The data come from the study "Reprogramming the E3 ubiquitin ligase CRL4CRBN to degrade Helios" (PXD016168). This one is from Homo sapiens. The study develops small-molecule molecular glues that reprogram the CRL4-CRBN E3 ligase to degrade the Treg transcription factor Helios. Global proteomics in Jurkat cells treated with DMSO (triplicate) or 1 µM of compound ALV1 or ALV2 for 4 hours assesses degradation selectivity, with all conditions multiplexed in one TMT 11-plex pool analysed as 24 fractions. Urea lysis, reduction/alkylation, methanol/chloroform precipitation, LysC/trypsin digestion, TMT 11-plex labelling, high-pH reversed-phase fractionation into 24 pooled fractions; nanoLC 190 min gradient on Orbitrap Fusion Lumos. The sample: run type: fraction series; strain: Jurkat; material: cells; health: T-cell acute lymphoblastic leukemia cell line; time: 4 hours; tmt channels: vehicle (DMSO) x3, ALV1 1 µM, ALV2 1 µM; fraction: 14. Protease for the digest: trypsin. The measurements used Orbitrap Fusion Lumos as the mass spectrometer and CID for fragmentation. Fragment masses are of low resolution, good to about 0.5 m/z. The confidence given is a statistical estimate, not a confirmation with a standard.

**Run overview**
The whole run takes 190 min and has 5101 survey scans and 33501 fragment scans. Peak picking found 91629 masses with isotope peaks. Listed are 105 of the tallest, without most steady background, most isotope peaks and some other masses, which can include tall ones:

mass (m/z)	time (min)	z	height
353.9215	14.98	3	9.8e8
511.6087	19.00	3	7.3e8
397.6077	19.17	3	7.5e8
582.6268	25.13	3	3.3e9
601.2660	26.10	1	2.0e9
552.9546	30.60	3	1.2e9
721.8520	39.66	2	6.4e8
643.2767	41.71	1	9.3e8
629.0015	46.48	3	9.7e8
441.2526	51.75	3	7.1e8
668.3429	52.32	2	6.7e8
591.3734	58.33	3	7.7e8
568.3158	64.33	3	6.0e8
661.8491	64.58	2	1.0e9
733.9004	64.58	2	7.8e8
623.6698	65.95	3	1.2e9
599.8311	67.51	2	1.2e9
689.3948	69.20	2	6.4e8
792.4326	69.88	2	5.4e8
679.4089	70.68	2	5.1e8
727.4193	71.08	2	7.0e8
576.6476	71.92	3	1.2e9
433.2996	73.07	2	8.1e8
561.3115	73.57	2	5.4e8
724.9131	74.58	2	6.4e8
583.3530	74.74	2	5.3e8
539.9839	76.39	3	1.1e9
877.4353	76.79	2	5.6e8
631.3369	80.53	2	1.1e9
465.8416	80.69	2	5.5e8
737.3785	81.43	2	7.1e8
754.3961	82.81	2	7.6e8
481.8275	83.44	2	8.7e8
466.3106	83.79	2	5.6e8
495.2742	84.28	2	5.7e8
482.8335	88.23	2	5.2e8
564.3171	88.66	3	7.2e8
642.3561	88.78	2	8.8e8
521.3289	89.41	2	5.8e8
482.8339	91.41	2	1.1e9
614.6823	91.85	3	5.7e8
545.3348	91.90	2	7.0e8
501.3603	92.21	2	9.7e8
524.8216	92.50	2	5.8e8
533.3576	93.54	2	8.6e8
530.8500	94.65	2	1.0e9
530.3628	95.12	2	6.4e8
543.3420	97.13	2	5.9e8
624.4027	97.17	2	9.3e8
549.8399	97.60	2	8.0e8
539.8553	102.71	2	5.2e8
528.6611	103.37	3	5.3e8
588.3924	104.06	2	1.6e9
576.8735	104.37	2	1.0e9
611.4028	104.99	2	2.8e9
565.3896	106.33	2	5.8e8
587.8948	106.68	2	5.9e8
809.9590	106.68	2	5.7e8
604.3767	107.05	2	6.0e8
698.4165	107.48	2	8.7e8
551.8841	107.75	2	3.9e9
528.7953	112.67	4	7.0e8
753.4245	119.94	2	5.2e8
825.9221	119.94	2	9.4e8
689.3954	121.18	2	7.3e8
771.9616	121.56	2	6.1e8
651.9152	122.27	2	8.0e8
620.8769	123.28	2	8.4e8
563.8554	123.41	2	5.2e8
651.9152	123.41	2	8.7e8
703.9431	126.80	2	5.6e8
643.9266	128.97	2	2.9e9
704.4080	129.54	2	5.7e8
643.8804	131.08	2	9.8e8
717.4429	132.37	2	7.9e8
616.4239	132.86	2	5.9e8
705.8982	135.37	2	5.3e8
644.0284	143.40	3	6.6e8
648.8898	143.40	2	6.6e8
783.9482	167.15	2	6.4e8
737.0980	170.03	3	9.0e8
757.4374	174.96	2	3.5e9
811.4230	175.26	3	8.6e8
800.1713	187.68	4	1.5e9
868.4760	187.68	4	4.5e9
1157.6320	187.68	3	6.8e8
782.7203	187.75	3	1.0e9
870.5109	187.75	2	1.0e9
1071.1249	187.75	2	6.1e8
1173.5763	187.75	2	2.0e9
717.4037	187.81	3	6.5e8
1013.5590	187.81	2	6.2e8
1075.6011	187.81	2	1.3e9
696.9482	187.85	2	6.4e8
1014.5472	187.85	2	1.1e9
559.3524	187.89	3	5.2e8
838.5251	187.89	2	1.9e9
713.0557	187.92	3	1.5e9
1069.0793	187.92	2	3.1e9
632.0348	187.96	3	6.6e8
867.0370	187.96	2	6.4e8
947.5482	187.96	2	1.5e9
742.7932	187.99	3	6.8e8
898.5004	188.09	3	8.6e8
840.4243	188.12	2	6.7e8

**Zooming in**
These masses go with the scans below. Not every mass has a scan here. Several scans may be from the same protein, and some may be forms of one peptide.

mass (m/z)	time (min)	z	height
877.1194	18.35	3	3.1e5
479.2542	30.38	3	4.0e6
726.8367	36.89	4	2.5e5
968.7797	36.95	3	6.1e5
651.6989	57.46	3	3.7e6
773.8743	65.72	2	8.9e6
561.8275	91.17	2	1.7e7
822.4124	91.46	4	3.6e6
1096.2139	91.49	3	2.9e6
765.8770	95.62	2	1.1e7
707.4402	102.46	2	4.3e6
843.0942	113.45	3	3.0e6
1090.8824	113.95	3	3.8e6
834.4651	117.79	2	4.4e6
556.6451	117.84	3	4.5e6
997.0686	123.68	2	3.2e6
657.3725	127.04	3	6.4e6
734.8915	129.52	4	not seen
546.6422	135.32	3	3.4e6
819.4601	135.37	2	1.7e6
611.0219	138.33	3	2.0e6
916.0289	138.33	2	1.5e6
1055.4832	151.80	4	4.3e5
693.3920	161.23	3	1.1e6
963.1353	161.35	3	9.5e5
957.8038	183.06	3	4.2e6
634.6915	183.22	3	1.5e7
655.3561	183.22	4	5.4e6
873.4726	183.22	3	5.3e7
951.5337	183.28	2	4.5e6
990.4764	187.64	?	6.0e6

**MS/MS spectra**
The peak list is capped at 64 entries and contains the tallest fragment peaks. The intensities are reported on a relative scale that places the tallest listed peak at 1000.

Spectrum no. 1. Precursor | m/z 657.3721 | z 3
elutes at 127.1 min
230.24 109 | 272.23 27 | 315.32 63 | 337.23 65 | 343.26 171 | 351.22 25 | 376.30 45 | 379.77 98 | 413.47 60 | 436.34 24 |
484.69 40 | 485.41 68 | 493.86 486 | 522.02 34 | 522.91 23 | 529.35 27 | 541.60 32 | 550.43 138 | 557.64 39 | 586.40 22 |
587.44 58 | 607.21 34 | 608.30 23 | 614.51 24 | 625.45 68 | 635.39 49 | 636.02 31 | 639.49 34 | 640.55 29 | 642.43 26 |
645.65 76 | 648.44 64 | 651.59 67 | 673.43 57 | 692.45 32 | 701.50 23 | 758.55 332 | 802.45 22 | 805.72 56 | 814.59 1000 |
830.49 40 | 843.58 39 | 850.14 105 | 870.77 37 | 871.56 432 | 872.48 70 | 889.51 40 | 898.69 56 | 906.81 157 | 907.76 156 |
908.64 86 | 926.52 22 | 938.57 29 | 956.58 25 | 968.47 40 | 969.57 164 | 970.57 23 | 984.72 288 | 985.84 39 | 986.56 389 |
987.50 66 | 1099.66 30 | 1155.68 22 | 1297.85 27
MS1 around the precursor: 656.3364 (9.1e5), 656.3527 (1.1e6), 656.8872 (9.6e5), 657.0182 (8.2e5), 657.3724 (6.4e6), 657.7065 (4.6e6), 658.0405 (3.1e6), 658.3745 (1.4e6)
Peaks accounted for: y2 at 272.23, a1 at 315.32, y6(2+) at 337.23, b1 at 343.26, b5(2+) at 379.77, y9(2+) at 493.86, y10(2+) at 550.43, y5 at 586.40, b3 at 587.44, y12(2+) at 635.39, y6 at 673.43, y13(2+) at 692.45, b4 at 701.50, b5 at 758.55, y7 at 802.45, y15(2+) at 814.59, a6 at 843.58, b14(2+) at 850.14, b6 at 871.56, y8 at 889.51, b15(2+) at 898.69, y9-17 at 969.57, y9-17 13C at 970.57, b7 at 984.72, b7 13C at 985.84, y9 at 986.56, y9 13C at 987.50, y10 at 1099.66, b10 at 1297.85
Match: [TMT6plex]-LPFNGIIPSESASRPR
Match probability: 0.99

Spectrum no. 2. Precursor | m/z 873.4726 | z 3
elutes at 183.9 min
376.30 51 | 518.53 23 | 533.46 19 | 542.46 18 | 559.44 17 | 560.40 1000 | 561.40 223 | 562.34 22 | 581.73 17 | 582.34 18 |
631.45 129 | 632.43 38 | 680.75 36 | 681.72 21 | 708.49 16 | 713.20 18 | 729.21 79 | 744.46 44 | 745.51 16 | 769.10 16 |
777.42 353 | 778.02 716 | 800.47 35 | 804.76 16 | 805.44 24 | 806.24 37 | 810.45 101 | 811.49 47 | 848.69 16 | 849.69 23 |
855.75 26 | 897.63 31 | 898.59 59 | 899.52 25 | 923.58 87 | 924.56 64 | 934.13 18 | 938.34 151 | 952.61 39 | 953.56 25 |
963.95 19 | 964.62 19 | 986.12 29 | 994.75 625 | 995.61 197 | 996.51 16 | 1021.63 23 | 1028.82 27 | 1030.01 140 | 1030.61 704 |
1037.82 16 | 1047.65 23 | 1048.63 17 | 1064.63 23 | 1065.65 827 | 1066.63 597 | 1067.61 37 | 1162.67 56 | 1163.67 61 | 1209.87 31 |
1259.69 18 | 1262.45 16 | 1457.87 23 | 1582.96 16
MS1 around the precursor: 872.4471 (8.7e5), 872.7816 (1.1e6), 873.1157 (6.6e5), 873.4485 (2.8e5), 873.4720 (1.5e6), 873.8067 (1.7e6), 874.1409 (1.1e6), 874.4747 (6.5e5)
Peaks accounted for: y1 at 376.30, y3 at 560.40, y3 13C at 561.40, y4 at 631.45, y4 13C at 632.43, b4 at 708.49, y11(2+) at 729.21, y5 at 744.46, y5 13C at 745.51, y12(2+) at 777.42, b14(2+) at 938.34, b6 at 952.61, b6 13C at 953.56, b15(2+) at 994.75, b16(2+) at 1030.01, b7-18 at 1047.65, b7-18 13C at 1048.63, b7 at 1065.65, b7 13C at 1066.63, b8 at 1162.67, b9 at 1259.69, b12 at 1582.96
Match: [TMT6plex]-TTYLEDLPPPPEYELAPSK[TMT6plex]
Match probability: 0.99

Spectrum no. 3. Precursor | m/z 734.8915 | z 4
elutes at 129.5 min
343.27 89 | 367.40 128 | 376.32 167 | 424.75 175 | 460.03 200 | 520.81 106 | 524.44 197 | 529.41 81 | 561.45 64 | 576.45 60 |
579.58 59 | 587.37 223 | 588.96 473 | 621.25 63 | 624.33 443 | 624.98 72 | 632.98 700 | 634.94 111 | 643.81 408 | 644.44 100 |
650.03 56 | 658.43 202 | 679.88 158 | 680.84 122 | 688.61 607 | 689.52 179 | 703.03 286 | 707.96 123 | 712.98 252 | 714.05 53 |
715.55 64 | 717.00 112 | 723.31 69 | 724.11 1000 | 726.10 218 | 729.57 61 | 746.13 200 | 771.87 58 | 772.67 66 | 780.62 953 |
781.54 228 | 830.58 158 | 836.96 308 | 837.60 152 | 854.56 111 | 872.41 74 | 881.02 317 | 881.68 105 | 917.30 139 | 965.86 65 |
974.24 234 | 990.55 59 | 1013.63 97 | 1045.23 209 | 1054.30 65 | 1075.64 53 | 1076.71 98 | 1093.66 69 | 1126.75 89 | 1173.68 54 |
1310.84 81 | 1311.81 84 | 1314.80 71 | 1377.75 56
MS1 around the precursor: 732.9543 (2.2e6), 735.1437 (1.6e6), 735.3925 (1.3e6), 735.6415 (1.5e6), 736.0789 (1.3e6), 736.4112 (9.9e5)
Peaks accounted for: y2(2+) at 367.40, y1 at 376.32, y3(2+) at 424.75, y10(3+) at 520.81, y5(2+) at 524.44, b3 at 529.41, y6(2+) at 588.96, y7(2+) at 624.33, b9(2+) at 632.98, y13(3+) at 650.03, b4 at 658.43, y8(2+) at 688.61, y2-18 at 715.55, y9(2+) at 724.11, b5 at 729.57, b11(2+) at 746.13, y10(2+) at 780.62, b6 or y3-18 at 830.58, y11(2+) at 836.96, b14(2+) at 881.02, y12(2+) at 917.30, y13(2+) at 974.24, b7 at 990.55, b17(2+) or y14-18(2+) at 1045.23, y14(2+) at 1054.30, b18-18(2+) at 1093.66, b10 at 1377.75
Match: [TMT6plex]-EVAEATC[Carbamidomethyl]NC[Carbamidomethyl]LLAQAEQADK[TMT6plex]K[TMT6plex]
Match probability: 0.99

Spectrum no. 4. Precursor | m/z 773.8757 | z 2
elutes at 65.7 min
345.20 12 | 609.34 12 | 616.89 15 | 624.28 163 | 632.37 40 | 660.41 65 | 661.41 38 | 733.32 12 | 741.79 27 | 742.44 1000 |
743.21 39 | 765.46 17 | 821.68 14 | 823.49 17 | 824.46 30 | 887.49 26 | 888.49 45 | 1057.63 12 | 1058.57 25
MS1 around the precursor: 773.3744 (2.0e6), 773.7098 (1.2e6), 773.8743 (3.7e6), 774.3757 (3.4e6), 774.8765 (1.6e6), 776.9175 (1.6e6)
Peaks accounted for: a4 at 632.37, b4 at 660.41, y7 at 887.49, b7 at 1057.63
Match: [TMT6plex]-DVTDSFYPAM[Oxidation]R
Match probability: 0.90

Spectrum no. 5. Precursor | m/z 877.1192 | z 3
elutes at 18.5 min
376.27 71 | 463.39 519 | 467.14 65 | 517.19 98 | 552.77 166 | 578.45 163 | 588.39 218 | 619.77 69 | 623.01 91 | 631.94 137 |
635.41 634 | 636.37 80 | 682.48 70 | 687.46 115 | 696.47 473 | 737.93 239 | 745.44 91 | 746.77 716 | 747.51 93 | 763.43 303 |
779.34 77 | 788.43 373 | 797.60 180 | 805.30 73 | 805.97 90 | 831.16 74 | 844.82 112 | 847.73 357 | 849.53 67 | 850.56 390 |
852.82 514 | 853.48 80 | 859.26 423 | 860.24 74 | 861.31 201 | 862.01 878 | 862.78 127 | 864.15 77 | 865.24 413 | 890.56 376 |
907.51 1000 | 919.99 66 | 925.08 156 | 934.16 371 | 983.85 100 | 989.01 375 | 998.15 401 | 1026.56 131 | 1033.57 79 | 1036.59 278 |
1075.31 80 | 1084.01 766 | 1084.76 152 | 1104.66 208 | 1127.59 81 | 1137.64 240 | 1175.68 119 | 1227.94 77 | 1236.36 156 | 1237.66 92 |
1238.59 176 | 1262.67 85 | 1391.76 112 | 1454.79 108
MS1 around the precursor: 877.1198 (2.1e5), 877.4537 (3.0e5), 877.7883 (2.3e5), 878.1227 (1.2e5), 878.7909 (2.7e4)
Peaks accounted for: y1 at 376.27, y2 at 463.39, b6(2+) at 552.77, y3 at 578.45, b7(2+) at 588.39, y10(2+) at 619.77, b8(2+) at 631.94, y4 at 635.41, y4 13C at 636.37, b9-18(2+) at 687.46, b9(2+) at 696.47, b10-18(2+) at 737.93, y5-18 at 745.44, b10(2+) at 746.77, y5 at 763.43, b11(2+) at 797.60, y15(2+) at 849.53, y6 at 850.56, b12(2+) at 862.01, b13(2+) at 890.56, y7 at 907.51, b14-18(2+) at 925.08, b14(2+) at 934.16, b15-18(2+) at 989.01, b15(2+) at 998.15, b16(2+) at 1026.56, b5 at 1033.57, y8 at 1036.59, b17-18(2+) at 1075.31, b17(2+) at 1084.01, b6 at 1104.66, b18(2+) at 1127.59, y9 at 1137.64, b7 at 1175.68, y10 at 1238.59, b8 at 1262.67, b9 at 1391.76, y12 at 1454.79
Match: [TMT6plex]-K[TMT6plex]EESTAASETTEGSQGDSK[TMT6plex]
Match probability: 0.99

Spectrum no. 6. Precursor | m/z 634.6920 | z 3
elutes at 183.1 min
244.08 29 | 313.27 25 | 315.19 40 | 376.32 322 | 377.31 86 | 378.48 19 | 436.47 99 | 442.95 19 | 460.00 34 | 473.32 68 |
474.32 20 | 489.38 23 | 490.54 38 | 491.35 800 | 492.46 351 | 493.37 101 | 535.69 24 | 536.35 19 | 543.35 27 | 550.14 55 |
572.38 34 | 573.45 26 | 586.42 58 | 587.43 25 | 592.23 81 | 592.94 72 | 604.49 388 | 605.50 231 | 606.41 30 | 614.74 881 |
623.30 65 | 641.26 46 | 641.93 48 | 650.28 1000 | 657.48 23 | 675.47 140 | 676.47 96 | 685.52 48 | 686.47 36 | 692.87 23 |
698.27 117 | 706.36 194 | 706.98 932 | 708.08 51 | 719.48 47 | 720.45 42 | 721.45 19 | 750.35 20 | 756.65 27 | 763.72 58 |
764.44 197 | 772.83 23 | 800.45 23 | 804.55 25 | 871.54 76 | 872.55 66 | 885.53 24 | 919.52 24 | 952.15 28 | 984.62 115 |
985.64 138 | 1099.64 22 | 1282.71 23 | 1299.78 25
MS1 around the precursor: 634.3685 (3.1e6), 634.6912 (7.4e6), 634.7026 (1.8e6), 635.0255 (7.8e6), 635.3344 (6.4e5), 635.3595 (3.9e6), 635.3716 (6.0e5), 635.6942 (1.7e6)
Peaks accounted for: y1 at 376.32, y1 13C at 377.31, b6(2+) at 436.47, y6(2+) at 460.00, y2 at 491.35, y2 13C at 492.46, b3 at 572.38, y3-18 at 586.42, y3 at 604.49, b9(2+) at 614.74, b10(2+) at 650.28, y4 at 675.47, b4 at 685.52, b11(2+) or y11-18(2+) at 706.36, b5 at 800.45, y5 at 804.55, b6 at 871.54, b7 at 984.62
Match: [TMT6plex]-NEVIDALNEAIDK[TMT6plex]
Match probability: 0.99

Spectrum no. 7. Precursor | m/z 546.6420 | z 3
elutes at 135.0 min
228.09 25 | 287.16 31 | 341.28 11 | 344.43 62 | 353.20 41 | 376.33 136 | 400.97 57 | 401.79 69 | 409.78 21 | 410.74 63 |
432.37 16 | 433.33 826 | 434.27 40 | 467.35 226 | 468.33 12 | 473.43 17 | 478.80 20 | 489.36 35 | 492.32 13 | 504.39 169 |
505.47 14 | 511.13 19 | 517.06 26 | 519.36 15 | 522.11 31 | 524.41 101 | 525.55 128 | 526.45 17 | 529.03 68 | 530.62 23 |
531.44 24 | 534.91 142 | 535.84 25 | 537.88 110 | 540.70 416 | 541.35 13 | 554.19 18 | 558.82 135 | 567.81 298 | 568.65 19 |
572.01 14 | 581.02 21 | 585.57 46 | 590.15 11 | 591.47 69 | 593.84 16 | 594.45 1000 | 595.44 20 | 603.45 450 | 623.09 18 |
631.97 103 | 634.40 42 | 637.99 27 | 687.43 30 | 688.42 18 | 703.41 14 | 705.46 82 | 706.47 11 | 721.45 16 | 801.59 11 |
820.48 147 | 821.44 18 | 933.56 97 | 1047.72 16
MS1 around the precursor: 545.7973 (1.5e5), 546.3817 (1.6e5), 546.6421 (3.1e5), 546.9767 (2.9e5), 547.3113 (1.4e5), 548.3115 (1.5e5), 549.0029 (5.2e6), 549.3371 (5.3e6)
Peaks accounted for: y5-18(2+) at 344.43, y5(2+) at 353.20, y1 at 376.33, y6-18(2+) at 400.97, y6(2+) at 409.78, b5(2+) at 410.74, y2 at 433.33, y2 13C at 434.27, b6(2+) at 467.35, y3 at 504.39, y3 13C at 505.47, b7(2+) at 524.41, parent-18(3+) at 540.70, b8-18(2+) at 558.82, b8(2+) at 567.81, y4 at 591.47, b9-18(2+) at 594.45, b9(2+) at 603.45, b10(2+) at 631.97, b3 at 634.40, y5-18 at 687.43, y5-18 13C at 688.42, y5 at 705.46, y5 13C at 706.47, b5 at 820.48, b5 13C at 821.44, b6 at 933.56
Match: [TMT6plex]-C[Carbamidomethyl]LMSVINSAGK[TMT6plex]
Match probability: 0.99

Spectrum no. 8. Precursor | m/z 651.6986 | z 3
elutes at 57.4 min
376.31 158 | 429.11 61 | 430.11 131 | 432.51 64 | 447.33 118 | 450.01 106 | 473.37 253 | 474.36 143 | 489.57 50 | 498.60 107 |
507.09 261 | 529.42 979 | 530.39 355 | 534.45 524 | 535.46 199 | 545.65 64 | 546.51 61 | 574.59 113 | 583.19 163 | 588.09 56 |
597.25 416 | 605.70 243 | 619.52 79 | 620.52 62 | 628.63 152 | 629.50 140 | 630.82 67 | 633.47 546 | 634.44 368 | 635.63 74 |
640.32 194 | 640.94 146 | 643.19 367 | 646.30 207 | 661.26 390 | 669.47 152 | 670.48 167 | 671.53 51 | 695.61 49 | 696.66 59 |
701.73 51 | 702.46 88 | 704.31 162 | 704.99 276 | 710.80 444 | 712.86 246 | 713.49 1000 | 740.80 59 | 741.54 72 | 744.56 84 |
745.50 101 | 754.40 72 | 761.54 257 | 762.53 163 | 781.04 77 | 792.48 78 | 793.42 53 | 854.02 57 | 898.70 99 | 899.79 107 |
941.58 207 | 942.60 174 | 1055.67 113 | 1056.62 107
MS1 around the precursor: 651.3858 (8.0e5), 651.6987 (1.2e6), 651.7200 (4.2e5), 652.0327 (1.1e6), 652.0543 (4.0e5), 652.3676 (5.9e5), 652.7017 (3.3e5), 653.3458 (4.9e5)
Peaks accounted for: y1 at 376.31, y2 at 447.33, y6(2+) at 450.01, y7(2+) at 507.09, b3 at 529.42, b3 13C at 530.39, y3 at 534.45, y3 13C at 535.46, b9(2+) at 597.25, y4 at 633.47, b10(2+) at 661.26, b11(2+) at 710.80, y11(2+) at 712.86, b5 at 713.49, y5-17 at 744.56, y5 at 761.54, y5 13C at 762.53, y6 at 898.70, b7 at 941.58, b8 at 1055.67
Match: [TMT6plex]-ALDPSLDNHQVSAK[TMT6plex]
Match probability: 0.99

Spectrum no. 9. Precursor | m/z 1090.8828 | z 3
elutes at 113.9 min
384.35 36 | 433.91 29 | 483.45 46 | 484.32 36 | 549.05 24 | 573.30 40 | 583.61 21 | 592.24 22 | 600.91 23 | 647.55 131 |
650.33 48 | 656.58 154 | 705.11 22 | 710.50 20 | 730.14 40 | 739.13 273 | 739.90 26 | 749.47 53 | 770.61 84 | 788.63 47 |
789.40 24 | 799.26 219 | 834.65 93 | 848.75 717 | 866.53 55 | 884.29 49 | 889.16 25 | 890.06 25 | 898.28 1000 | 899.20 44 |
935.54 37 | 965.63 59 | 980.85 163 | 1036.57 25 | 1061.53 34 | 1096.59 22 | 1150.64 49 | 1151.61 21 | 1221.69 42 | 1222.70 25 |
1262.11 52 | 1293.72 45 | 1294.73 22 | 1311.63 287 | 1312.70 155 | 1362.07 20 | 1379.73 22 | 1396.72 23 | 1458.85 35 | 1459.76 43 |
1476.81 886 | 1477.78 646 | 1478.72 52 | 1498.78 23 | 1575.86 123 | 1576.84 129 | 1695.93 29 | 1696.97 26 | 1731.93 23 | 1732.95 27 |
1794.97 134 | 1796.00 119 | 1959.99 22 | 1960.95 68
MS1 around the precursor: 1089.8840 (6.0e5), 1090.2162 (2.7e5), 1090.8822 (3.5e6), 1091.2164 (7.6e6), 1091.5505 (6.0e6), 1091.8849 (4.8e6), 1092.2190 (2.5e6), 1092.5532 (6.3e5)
Peaks accounted for: b5(2+) at 384.35, b6(2+) at 433.91, b7(2+) at 483.45, b8(2+) at 549.05, b3 at 573.30, b10-18(2+) at 647.55, y6 at 650.33, b10(2+) at 656.58, b11(2+) at 705.11, b4 at 710.50, y15(2+) at 739.13, b12(2+) at 770.61, y16(2+) at 788.63, b13(2+) at 799.26, b14(2+) at 848.75, b15-18(2+) at 889.16, b15(2+) at 898.28, y9 at 935.54, b7 at 965.63, y20(2+) at 980.85, y10 at 1036.57, b8 at 1096.59, y11 at 1150.64, y11 13C at 1151.61, y12 at 1221.69, y12 13C at 1222.70, b10-18 at 1293.72, b10 at 1311.63, b10 13C at 1312.70, y14 at 1379.73, y15-18 at 1458.85, y15-17 at 1459.76, y15 at 1476.81, y15 13C at 1477.78, y16 at 1575.86, y16 13C at 1576.84, b14 at 1695.93, b14 13C at 1696.97, y18 at 1731.93, y18 13C at 1732.95, b15 at 1794.97, b15 13C at 1796.00, y20 at 1959.99
Match: [TMT6plex]-VEDHGVVMSQPMGVVPGTANTSVVTSGETR
Match probability: 0.99

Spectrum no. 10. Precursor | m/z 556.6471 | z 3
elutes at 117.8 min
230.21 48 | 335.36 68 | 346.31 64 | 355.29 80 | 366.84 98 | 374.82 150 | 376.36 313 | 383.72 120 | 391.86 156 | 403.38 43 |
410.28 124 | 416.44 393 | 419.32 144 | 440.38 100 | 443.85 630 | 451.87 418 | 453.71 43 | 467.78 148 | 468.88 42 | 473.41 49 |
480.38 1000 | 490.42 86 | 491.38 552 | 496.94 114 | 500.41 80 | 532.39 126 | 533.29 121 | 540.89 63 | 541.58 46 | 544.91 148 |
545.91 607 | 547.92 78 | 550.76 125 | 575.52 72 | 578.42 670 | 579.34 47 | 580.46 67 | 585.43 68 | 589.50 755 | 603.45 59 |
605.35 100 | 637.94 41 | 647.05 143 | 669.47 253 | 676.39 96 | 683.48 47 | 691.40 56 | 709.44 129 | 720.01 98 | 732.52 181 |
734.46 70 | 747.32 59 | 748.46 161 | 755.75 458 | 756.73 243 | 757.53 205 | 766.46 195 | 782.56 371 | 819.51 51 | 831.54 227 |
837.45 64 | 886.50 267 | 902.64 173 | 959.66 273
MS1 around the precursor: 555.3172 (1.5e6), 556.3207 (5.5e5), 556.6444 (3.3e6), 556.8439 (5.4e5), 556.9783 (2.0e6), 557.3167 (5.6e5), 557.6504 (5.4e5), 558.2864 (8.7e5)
Peaks accounted for: y4(2+) at 355.29, y5-18(2+) at 374.82, y1 at 376.36, y5(2+) at 383.72, y6-18(2+) at 410.28, b5(2+) at 416.44, y6(2+) at 419.32, b6(2+) at 451.87, y2-18 at 473.41, b7(2+) at 480.38, y2 at 491.38, b8(2+) at 545.91, parent-18(3+) at 550.76, y3 at 578.42, y3 13C at 579.34, b9-18(2+) at 580.46, b3 at 585.43, b9(2+) at 589.50, b10-18(2+) at 637.94, b10(2+) or y10-18(2+) at 647.05, y4-18 at 691.40, y4 at 709.44, b4 at 732.52, y5-18 at 748.46, y5 at 766.46, y6-18 at 819.51, b5 at 831.54, y6 at 837.45, b6 at 902.64, b7 at 959.66
Match: [TMT6plex]-QNLFVAGMSDK[TMT6plex]
Match probability: 0.99

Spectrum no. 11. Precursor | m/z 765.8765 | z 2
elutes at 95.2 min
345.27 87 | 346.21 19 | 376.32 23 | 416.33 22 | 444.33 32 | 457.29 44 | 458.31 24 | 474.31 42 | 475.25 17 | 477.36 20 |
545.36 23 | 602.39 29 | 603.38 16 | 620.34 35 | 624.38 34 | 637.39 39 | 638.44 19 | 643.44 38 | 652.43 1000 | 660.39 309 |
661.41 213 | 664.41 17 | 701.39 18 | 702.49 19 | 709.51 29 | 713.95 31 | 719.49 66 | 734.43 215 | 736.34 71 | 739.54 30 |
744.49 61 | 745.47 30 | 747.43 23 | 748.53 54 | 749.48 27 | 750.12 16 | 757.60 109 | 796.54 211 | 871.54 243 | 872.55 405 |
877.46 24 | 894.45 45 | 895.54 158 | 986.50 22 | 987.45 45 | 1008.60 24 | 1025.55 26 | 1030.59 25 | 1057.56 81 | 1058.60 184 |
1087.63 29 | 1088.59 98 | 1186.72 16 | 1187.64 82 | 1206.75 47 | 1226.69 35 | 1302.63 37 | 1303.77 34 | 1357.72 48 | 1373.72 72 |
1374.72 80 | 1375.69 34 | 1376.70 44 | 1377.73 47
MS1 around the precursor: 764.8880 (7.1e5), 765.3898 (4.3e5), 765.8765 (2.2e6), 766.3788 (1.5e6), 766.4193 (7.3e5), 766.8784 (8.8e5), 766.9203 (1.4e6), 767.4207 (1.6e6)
Against scan 4, the neutral mass is about 16.00 Da lighter. Shared peaks include scan 4's b4 and b7. Shifted by that mass: scan 4's y7 to 871.54.
Peaks accounted for: b1 at 345.27, a2 at 416.33, b2 at 444.33, y4-17 at 457.29, y4 at 474.31, y4 13C at 475.25, b3 at 545.36, y5-17 at 620.34, y5 at 637.39, y5 13C at 638.44, b4 at 660.39, a5 at 719.49, b5 at 747.43, y7 at 871.54, b6 at 894.45, y8 at 986.50, b7 at 1057.56, y9 at 1087.63
Match: [TMT6plex]-DVTDSFYPAMR
Match probability: 0.99

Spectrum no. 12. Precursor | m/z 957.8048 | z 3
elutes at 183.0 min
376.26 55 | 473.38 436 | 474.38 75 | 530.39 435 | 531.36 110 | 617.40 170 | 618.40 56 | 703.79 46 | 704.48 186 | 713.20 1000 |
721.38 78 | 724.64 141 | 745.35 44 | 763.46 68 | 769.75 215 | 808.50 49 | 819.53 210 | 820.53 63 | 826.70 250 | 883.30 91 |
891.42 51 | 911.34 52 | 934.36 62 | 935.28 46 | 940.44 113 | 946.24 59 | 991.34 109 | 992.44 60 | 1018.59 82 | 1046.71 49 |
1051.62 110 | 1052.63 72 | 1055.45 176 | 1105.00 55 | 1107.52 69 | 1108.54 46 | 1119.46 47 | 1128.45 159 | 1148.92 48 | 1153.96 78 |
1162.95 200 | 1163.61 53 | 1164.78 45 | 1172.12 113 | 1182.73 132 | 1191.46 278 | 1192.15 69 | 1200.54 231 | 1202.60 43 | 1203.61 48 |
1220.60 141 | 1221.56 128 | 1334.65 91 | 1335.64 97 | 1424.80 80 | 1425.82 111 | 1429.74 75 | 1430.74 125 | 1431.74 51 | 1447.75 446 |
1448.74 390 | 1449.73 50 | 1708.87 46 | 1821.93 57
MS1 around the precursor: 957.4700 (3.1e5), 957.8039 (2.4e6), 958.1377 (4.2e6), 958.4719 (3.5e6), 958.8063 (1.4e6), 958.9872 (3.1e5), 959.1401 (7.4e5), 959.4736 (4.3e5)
Peaks accounted for: y1 at 376.26, y2 at 473.38, y2 13C at 474.38, y3 at 530.39, y3 13C at 531.36, y4 at 617.40, y4 13C at 618.40, y5 at 704.48, y11(2+) at 713.20, b13(2+) at 724.64, b7-18 at 745.35, b7 at 763.46, y12(2+) at 769.75, y6 at 819.53, y6 13C at 820.53, y13(2+) at 826.70, y14(2+) at 883.30, b8 at 891.42, y15(2+) at 940.44, y16(2+) at 991.34, y8 at 1051.62, y8 13C at 1052.63, y17(2+) at 1055.45, b10 at 1107.52, b10 13C at 1108.54, b20(2+) at 1128.45, y20-18(2+) at 1182.73, b11-18 at 1202.60, b11-17 at 1203.61, b11 at 1220.60, b11 13C at 1221.56, b12 at 1334.65, y11 at 1424.80, b13-18 at 1429.74, b13-17 at 1430.74, b13-17 13C at 1431.74, b13 at 1447.75, b13 13C at 1448.74
Match: C[Carbamidomethyl]ELSSSVQTDINLPYLTMDSSGPK[TMT6plex]
Match probability: 0.99

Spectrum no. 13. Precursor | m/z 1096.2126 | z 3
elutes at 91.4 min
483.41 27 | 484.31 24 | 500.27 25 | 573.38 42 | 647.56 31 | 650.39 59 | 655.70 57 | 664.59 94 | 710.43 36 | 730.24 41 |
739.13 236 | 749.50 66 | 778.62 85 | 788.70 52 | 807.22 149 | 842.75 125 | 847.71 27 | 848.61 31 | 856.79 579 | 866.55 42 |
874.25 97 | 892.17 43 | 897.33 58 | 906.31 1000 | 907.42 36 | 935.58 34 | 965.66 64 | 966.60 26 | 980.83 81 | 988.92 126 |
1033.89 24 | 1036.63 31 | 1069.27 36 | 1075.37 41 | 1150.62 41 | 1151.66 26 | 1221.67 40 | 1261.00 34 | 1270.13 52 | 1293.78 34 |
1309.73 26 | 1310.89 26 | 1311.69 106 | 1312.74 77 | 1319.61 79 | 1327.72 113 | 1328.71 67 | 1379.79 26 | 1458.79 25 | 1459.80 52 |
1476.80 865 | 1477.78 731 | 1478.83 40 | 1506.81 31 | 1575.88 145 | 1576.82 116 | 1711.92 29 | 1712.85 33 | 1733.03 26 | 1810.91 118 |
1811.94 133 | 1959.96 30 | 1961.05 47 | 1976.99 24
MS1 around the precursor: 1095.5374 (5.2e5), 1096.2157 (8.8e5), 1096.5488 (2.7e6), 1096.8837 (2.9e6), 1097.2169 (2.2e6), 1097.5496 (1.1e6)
Against scan 9, this peptide measures about 15.99 Da heavier. Shared peaks include scan 9's y12, y14, y15, y15(2+), y16, y16(2+), y20 and y20(2+). Shifted by that mass, divided by the ion's charge: that scan's b10 to 1327.72, b10(2+) to 664.59, b12(2+) to 778.62, b13(2+) to 807.22, b14 to 1711.92.
Peaks accounted for: b7(2+) at 483.41, b3 at 573.38, y6 at 650.39, b10(2+) at 664.59, b4 at 710.43, y15(2+) at 739.13, b12(2+) at 778.62, y16(2+) at 788.70, b13(2+) at 807.22, b14(2+) at 856.79, b15(2+) at 906.31, y9 at 935.58, b7 at 965.66, b7 13C at 966.60, y20(2+) at 980.83, y10 at 1036.63, b19(2+) at 1069.27, y11 at 1150.62, y11 13C at 1151.66, y12 at 1221.67, b10-18 at 1309.73, b10 at 1327.72, b10 13C at 1328.71, y14 at 1379.79, y15-18 at 1458.79, y15-17 at 1459.80, y15 at 1476.80, y15 13C at 1477.78, y16 at 1575.88, y16 13C at 1576.82, b14 at 1711.92, b14 13C at 1712.85, b15 at 1810.91, b15 13C at 1811.94, y20 at 1959.96
Match: [TMT6plex]-VEDHGVVM[Oxidation]SQPMGVVPGTANTSVVTSGETR
Match probability: 0.90
Close rivals: [TMT6plex]-VEDHGVVMSQPM[Oxidation]GVVPGTANTSVVTSGETR, probability 0.10
Positional isomers that this scan does not fully resolve.

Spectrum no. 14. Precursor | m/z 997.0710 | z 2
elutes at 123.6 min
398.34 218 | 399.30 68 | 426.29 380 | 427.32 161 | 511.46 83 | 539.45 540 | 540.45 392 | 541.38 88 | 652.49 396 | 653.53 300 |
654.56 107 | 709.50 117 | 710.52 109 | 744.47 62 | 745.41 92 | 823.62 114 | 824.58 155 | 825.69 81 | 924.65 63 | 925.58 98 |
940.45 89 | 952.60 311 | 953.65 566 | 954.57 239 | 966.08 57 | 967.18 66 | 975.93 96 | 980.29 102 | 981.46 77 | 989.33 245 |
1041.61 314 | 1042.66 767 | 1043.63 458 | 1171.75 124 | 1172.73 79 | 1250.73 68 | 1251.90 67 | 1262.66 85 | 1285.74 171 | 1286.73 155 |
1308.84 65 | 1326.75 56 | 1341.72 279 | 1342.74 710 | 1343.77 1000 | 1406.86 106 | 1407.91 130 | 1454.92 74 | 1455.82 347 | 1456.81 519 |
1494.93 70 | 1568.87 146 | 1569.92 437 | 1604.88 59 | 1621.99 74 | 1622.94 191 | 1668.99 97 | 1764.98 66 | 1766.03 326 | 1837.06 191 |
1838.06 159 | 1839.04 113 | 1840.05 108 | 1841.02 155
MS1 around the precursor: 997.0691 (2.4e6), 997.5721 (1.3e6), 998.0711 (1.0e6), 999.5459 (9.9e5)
Peaks accounted for: a2 at 398.34, b2 at 426.29, a3 at 511.46, b3 at 539.45, b4 at 652.49, b5 at 709.50, y7 at 744.47, b6 at 823.62, a7 at 924.65, b7 at 952.60, y10 at 1041.61, y13 at 1341.72, y14 at 1454.92
Match: [TMT6plex]-PVLIGNEPSLGVSQPTR
Match probability: 0.70

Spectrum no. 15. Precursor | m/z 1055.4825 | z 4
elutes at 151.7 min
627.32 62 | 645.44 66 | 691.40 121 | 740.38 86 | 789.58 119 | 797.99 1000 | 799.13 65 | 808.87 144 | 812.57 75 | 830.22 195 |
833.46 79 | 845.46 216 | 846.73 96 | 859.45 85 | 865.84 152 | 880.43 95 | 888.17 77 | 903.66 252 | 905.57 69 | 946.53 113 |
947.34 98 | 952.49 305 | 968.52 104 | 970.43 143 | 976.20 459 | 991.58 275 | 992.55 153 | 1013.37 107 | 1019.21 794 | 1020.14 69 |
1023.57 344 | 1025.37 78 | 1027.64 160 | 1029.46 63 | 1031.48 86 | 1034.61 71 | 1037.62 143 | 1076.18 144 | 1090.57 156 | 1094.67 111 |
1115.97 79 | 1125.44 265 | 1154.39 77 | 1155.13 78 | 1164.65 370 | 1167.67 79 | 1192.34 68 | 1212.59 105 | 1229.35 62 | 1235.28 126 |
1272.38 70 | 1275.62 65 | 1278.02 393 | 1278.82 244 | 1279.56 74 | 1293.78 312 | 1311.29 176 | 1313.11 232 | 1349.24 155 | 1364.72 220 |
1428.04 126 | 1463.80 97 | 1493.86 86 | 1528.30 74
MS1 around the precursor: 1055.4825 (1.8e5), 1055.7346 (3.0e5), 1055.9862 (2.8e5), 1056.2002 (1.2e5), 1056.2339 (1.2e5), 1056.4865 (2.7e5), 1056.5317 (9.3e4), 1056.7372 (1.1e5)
Peaks accounted for: y5-18 at 627.32, y5 at 645.44, b10(2+) or y6-18 at 740.38, b11(2+) at 797.99, b18(3+) at 808.87, y7 at 845.46, b12(2+) or b19(3+) at 846.73, b20(3+) at 880.43, b5-17 at 905.57, b22(3+) at 952.49, b14(2+) at 968.52, b23(3+) at 976.20, y8 at 992.55, b24(3+) at 1019.21, b6-17 at 1034.61, b16(2+) at 1090.57, b17(2+) at 1155.13, y10 at 1164.65, b18(2+) at 1212.59, b30(3+) at 1235.28, y11-18 at 1275.62, y11 at 1293.78, b20-18(2+) or b32(3+) at 1311.29, y23(2+) at 1313.11, b33(3+) at 1349.24, y12 at 1364.72, b22(2+) at 1428.04, b23(2+) at 1463.80, y13 at 1493.86, b24(2+) at 1528.30
Match: [TMT6plex]-RPWRPEEAVEDPDEEDEDNTSEAEN[Deamidated]GFSLEEVLR
Match probability: 0.95

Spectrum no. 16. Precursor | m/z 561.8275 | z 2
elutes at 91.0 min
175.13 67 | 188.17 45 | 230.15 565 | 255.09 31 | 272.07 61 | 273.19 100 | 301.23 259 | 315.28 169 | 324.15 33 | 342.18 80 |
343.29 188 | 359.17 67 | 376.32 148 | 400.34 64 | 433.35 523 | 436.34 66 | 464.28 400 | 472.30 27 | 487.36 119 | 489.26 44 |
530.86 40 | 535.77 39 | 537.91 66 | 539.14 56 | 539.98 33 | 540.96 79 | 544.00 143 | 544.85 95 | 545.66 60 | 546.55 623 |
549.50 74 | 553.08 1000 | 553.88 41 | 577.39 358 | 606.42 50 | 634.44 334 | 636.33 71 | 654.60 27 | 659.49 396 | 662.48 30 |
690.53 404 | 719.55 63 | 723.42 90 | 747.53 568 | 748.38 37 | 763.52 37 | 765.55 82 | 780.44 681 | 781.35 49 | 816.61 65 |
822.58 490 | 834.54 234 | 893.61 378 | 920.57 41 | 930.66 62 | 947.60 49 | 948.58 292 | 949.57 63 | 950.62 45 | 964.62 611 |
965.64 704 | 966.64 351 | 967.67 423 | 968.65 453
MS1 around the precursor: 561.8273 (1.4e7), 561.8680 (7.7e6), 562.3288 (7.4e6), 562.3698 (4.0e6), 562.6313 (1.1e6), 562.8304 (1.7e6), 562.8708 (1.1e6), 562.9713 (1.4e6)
Peaks accounted for: y1 at 175.13, a1 at 315.28, b1 at 343.29, y3-17 at 359.17, y3 at 376.32, b2 at 400.34, y4-17 at 472.30, b3 at 487.36, y4 at 489.26, parent-18(2+) at 553.08, a4 at 606.42, b4 at 634.44, y5 at 636.33, a5 at 719.55, y6 at 723.42, b5 at 747.53, b5 13C at 748.38, y7 at 780.44, y7 13C at 781.35, b6-18 at 816.61, b6 at 834.54, a7 at 920.57, b7-18 at 930.66, b7 at 948.58, b7 13C at 949.57
Match: [TMT6plex]-IGSFLSNR
Match probability: 0.99

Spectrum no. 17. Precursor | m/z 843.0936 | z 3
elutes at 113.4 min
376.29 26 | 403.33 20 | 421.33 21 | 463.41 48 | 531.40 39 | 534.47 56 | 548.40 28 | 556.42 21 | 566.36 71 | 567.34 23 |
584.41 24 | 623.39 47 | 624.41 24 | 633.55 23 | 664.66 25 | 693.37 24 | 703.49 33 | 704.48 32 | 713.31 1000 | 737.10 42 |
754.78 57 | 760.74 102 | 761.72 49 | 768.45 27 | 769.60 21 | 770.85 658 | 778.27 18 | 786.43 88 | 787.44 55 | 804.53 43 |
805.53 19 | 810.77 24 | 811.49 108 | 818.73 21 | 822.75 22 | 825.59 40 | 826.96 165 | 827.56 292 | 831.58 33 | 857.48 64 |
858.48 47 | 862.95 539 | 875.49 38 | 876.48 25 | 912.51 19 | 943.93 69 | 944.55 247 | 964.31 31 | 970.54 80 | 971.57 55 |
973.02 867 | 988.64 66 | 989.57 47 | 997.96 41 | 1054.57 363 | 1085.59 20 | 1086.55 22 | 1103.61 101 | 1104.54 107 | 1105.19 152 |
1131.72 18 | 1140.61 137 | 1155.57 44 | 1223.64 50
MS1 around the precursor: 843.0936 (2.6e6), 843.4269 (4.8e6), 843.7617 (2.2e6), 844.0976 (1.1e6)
Compared with scan 8, this peptide measures about 574.19 Da heavier. Shared peaks include that scan's y1, y3, y4 and y11(2+). Moved by the same mass: scan 8's b3 to 1103.61 (b10 here).
Peaks accounted for: y1 at 376.29, b4-18 at 403.33, b4 at 421.33, y3 at 534.47, b5-18 at 566.36, b5-18 13C at 567.34, b5 at 584.41, b6-18 at 623.39, b6-18 13C at 624.41, y4 at 633.55, y10(2+) at 664.66, y11(2+) at 713.31, y19(3+) at 760.74, y12(2+) at 770.85, b7-18 at 786.43, b7-18 13C at 787.44, b7 at 804.53, b7 13C at 805.53, y13(2+) at 826.96, b8-18 at 857.48, y14(2+) at 862.95, b8 at 875.49, b8 13C at 876.48, b9-18 at 970.54, b9-18 13C at 971.57, b10 at 1103.61, y18(2+) at 1104.54
Match: TFATYGYALDPSLDNHQVSAK[TMT6plex]
Match probability: 0.99

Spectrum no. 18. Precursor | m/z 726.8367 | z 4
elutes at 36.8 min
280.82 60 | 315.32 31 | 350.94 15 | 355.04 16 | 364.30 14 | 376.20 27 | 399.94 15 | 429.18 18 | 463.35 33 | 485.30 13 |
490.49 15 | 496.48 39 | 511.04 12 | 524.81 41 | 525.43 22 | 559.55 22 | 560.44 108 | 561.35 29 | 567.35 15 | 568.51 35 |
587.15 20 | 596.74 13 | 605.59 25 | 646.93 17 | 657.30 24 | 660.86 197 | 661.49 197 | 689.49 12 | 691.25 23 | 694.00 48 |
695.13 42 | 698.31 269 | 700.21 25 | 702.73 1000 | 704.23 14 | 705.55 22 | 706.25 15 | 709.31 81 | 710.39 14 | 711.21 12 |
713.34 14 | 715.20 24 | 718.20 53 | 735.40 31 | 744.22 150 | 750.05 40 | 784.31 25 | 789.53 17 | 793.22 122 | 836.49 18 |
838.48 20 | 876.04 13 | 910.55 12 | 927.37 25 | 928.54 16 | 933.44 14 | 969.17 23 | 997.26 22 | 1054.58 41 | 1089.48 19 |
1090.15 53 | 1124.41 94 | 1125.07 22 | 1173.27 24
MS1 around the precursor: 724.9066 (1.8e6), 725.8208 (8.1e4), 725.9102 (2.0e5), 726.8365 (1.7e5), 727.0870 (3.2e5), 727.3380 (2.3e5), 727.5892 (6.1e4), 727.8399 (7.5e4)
Peaks accounted for: y3(2+) at 280.82, y4-98(2+) at 315.32, y2 at 463.35, b2 at 496.48, b8(2+) at 524.81, y3 at 560.44, y3 13C at 561.35, b9(2+) at 568.51, b11(2+) at 660.86, parent-98(4+) at 702.73, b12(2+) or y4-18 at 709.31, y11-18(2+) at 735.40, y11(2+) or y12-98(2+) at 744.22, y12(2+) at 793.22, b17(2+) at 997.26, b20-98(2+) at 1124.41
Match: [TMT6plex]-HEAPSSPISGQPC[Carbamidomethyl]GDDQNAS[Phospho]PSK[TMT6plex]
Match probability: 0.95

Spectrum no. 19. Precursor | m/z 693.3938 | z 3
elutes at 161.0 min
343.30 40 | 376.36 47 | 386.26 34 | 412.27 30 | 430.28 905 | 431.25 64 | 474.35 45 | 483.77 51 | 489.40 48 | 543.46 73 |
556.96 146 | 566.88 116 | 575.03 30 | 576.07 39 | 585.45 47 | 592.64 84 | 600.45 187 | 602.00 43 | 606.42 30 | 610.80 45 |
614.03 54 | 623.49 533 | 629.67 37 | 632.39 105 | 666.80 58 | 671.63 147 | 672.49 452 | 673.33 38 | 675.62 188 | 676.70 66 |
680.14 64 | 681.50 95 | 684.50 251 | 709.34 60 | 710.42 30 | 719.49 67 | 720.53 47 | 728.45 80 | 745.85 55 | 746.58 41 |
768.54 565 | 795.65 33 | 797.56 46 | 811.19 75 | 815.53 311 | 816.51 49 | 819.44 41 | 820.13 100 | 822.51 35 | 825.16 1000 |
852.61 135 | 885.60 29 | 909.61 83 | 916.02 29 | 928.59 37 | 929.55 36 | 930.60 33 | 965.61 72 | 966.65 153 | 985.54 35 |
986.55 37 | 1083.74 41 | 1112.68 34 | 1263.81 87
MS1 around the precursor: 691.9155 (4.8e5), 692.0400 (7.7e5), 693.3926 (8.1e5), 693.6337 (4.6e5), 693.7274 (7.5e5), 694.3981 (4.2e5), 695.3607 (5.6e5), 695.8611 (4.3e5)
Peaks accounted for: b1 at 343.30, y4-18 at 412.27, y4 at 430.28, y4 13C at 431.25, b2 at 474.35, y11(2+) at 556.96, b10-18(2+) at 566.88, b10(2+) at 576.07, y12(2+) at 585.45, y6 at 600.45, y13(2+) at 614.03, b11-18(2+) at 623.49, b11(2+) at 632.39, b4 at 684.50, y7 at 728.45, b14(2+) at 768.54, y8-18 at 797.56, y8 at 815.53, y8 13C at 816.51, b15(2+) at 825.16, b6 at 852.61, b7 at 909.61, y9 at 928.59, b8 at 966.65, y11 at 1112.68, b11 at 1263.81
Match: [TMT6plex]-IMPLPAGGPSISQGLPASR
Match probability: 0.99

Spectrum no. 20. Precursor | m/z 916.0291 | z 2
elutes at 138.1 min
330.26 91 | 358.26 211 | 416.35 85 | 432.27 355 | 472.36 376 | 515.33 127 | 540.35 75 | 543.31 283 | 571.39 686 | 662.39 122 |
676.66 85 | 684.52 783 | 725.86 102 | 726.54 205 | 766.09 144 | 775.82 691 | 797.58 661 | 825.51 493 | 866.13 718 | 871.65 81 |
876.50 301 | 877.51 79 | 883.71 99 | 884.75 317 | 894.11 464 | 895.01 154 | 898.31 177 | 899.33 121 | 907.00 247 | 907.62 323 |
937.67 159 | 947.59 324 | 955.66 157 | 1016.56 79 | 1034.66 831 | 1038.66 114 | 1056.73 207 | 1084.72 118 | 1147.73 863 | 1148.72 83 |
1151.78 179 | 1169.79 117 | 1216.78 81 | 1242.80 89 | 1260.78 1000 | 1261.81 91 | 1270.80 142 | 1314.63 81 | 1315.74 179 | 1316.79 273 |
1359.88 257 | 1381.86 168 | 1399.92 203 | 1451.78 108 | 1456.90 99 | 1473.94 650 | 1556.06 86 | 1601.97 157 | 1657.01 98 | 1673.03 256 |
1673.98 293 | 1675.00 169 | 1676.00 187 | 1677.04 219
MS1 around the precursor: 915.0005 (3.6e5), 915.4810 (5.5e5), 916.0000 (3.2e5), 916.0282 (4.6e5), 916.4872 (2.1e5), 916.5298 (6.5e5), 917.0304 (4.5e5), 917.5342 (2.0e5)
Peaks accounted for: a1 at 330.26, b1 at 358.26, y4 at 432.27, b2 at 472.36, y5-18 or a3 at 543.31, b3 at 571.39, y6 at 662.39, b4 at 684.52, b5 at 797.58, y8 at 876.50, y8 13C at 877.51, b6 at 884.75, parent-18(2+) at 907.00, b7-18 at 937.67, y9 at 947.59, b7 at 955.66, y10-18 at 1016.56, y10 at 1034.66, b8-18 at 1038.66, b8 at 1056.73, y11 at 1147.73, y11 13C at 1148.72, b9-18 at 1151.78, b9 at 1169.79, y12-18 or a10 at 1242.80, y12 at 1260.78, y12 13C at 1261.81, b10 at 1270.80, y13 at 1359.88, b11-18 at 1381.86, b11 at 1399.92, b12 at 1456.90, y14 at 1473.94, b13 at 1556.06, b14 at 1657.01
Match: [TMT6plex]-QNVLLSATLTEGVTR
Match probability: 0.99

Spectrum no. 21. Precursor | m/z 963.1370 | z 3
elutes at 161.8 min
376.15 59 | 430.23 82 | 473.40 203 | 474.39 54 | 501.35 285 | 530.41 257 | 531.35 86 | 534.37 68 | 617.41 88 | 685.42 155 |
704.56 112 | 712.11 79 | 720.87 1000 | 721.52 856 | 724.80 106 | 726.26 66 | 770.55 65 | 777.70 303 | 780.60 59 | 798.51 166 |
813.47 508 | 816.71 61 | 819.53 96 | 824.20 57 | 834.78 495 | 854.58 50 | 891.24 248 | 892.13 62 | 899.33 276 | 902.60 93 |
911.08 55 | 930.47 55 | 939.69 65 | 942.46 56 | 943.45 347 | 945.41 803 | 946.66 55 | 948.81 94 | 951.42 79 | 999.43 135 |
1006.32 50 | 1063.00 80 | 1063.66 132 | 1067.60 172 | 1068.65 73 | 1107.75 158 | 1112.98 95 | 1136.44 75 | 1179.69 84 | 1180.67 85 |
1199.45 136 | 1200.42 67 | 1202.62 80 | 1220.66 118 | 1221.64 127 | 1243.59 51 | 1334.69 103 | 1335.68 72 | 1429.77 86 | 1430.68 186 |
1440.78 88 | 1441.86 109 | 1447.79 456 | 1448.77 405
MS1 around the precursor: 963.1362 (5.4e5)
Against scan 12, this peptide measures about 16.00 Da heavier. Recurring here: that scan's b12, b13, b13(2+), y2, y3, y4, y5 and y6. Shifted by that mass, divided by the ion's charge: that scan's y8 to 1067.60, y11 to 1440.78, y11(2+) to 720.87, y12(2+) to 777.70, y13(2+) to 834.78.
Peaks accounted for: y2 at 473.40, y2 13C at 474.39, y3 at 530.41, y3 13C at 531.35, y8(2+) at 534.37, y4 at 617.41, y5 at 704.56, y11(2+) at 720.87, b13(2+) at 724.80, y12(2+) at 777.70, y6 at 819.53, y13(2+) at 834.78, b15(2+) at 854.58, y14(2+) at 891.24, b16(2+) at 911.08, y15-18(2+) at 939.69, y15(2+) at 948.81, y16(2+) at 999.43, y17(2+) at 1063.00, y8 at 1067.60, y8 13C at 1068.65, y18(2+) at 1112.98, b21(2+) at 1179.69, y9 at 1180.67, b11-18 at 1202.62, b11 at 1220.66, b12 at 1334.69, b12 13C at 1335.68, b13-18 at 1429.77, b13-17 at 1430.68, y11 at 1440.78, b13 at 1447.79, b13 13C at 1448.77
Match: C[Carbamidomethyl]ELSSSVQTDINLPYLTM[Oxidation]DSSGPK[TMT6plex]
Match probability: 0.99

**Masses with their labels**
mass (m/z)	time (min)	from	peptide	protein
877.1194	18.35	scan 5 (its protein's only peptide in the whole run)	[TMT6plex]-K[TMT6plex]EESTAASETTEGSQGDSK[TMT6plex]	CREBBP (rests on one peptide)
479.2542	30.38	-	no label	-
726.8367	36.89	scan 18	[TMT6plex]-HEAPSSPISGQPC[Carbamidomethyl]GDDQNAS[Phospho]PSK[TMT6plex]	NCOR1
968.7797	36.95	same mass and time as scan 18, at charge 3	[TMT6plex]-HEAPSSPISGQPC[Carbamidomethyl]GDDQNAS[Phospho]PSK[TMT6plex]	NCOR1
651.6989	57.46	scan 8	[TMT6plex]-ALDPSLDNHQVSAK[TMT6plex]	CDC40
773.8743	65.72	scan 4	[TMT6plex]-DVTDSFYPAM[Oxidation]R	LIG4
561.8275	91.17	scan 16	[TMT6plex]-IGSFLSNR	CEP43
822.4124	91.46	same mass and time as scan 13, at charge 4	[TMT6plex]-VEDHGVVM[Oxidation]SQPMGVVPGTANTSVVTSGETR (site uncertain)	NCOR1
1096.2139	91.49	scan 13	[TMT6plex]-VEDHGVVM[Oxidation]SQPMGVVPGTANTSVVTSGETR (site uncertain)	NCOR1
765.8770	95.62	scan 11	[TMT6plex]-DVTDSFYPAMR	LIG4
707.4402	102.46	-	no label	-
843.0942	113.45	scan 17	TFATYGYALDPSLDNHQVSAK[TMT6plex]	CDC40
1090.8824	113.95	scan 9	[TMT6plex]-VEDHGVVMSQPMGVVPGTANTSVVTSGETR	NCOR1
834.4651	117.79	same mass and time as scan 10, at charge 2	[TMT6plex]-QNLFVAGMSDK[TMT6plex]	CDC40
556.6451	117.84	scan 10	[TMT6plex]-QNLFVAGMSDK[TMT6plex]	CDC40
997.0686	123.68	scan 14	[TMT6plex]-PVLIGNEPSLGVSQPTR (uncertain)	BCAT2 (or a close relative), if the peptide is right
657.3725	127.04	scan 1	[TMT6plex]-LPFNGIIPSESASRPR	LIN54
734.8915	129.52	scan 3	[TMT6plex]-EVAEATC[Carbamidomethyl]NC[Carbamidomethyl]LLAQAEQADK[TMT6plex]K[TMT6plex]	LIN54
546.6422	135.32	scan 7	[TMT6plex]-C[Carbamidomethyl]LMSVINSAGK[TMT6plex]	LIN54
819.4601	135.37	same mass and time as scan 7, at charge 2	[TMT6plex]-C[Carbamidomethyl]LMSVINSAGK[TMT6plex]	LIN54
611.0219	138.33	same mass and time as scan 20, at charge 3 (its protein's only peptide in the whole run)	[TMT6plex]-QNVLLSATLTEGVTR	DDX31 (rests on one peptide)
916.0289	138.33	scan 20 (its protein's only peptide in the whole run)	[TMT6plex]-QNVLLSATLTEGVTR	DDX31 (rests on one peptide)
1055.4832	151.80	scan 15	[TMT6plex]-RPWRPEEAVEDPDEEDEDNTSEAEN[Deamidated]GFSLEEVLR	CEBPZ
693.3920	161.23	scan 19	[TMT6plex]-IMPLPAGGPSISQGLPASR	NCOR1
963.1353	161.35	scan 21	C[Carbamidomethyl]ELSSSVQTDINLPYLTM[Oxidation]DSSGPK[TMT6plex]	HSPA9
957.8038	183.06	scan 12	C[Carbamidomethyl]ELSSSVQTDINLPYLTMDSSGPK[TMT6plex]	HSPA9
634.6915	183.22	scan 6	[TMT6plex]-NEVIDALNEAIDK[TMT6plex]	LIG4
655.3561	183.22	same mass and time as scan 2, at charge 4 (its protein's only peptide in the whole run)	[TMT6plex]-TTYLEDLPPPPEYELAPSK[TMT6plex]	GRSF1 (rests on one peptide)
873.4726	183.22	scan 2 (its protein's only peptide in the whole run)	[TMT6plex]-TTYLEDLPPPPEYELAPSK[TMT6plex]	GRSF1 (rests on one peptide)
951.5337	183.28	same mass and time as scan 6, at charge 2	[TMT6plex]-NEVIDALNEAIDK[TMT6plex]	LIG4
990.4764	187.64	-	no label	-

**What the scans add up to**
- Scans 1, 3 and 7: 3 peptides of Protein lin-54 homolog (LIN54, Q6MZP7). These scans cover residues 507-522, 692-711 and 729-739 of its 749 residues.
- Scans 4, 6 and 11: 2 peptides of DNA ligase 4 (LIG4, P49917). These scans cover residues 59-69 and 412-424 of its 911 residues.
- Scans 8, 10 and 17: 3 peptides of Pre-mRNA-processing factor 17 (CDC40, O60508). These scans cover residues 131-151 and 388-398 of its 579 residues.
- Scans 9, 13, 18 and 19: 3 peptides of Nuclear receptor corepressor 1 (NCOR1, O75376). These scans cover residues 153-175, 1795-1813 and 2279-2308 of its 2440 residues.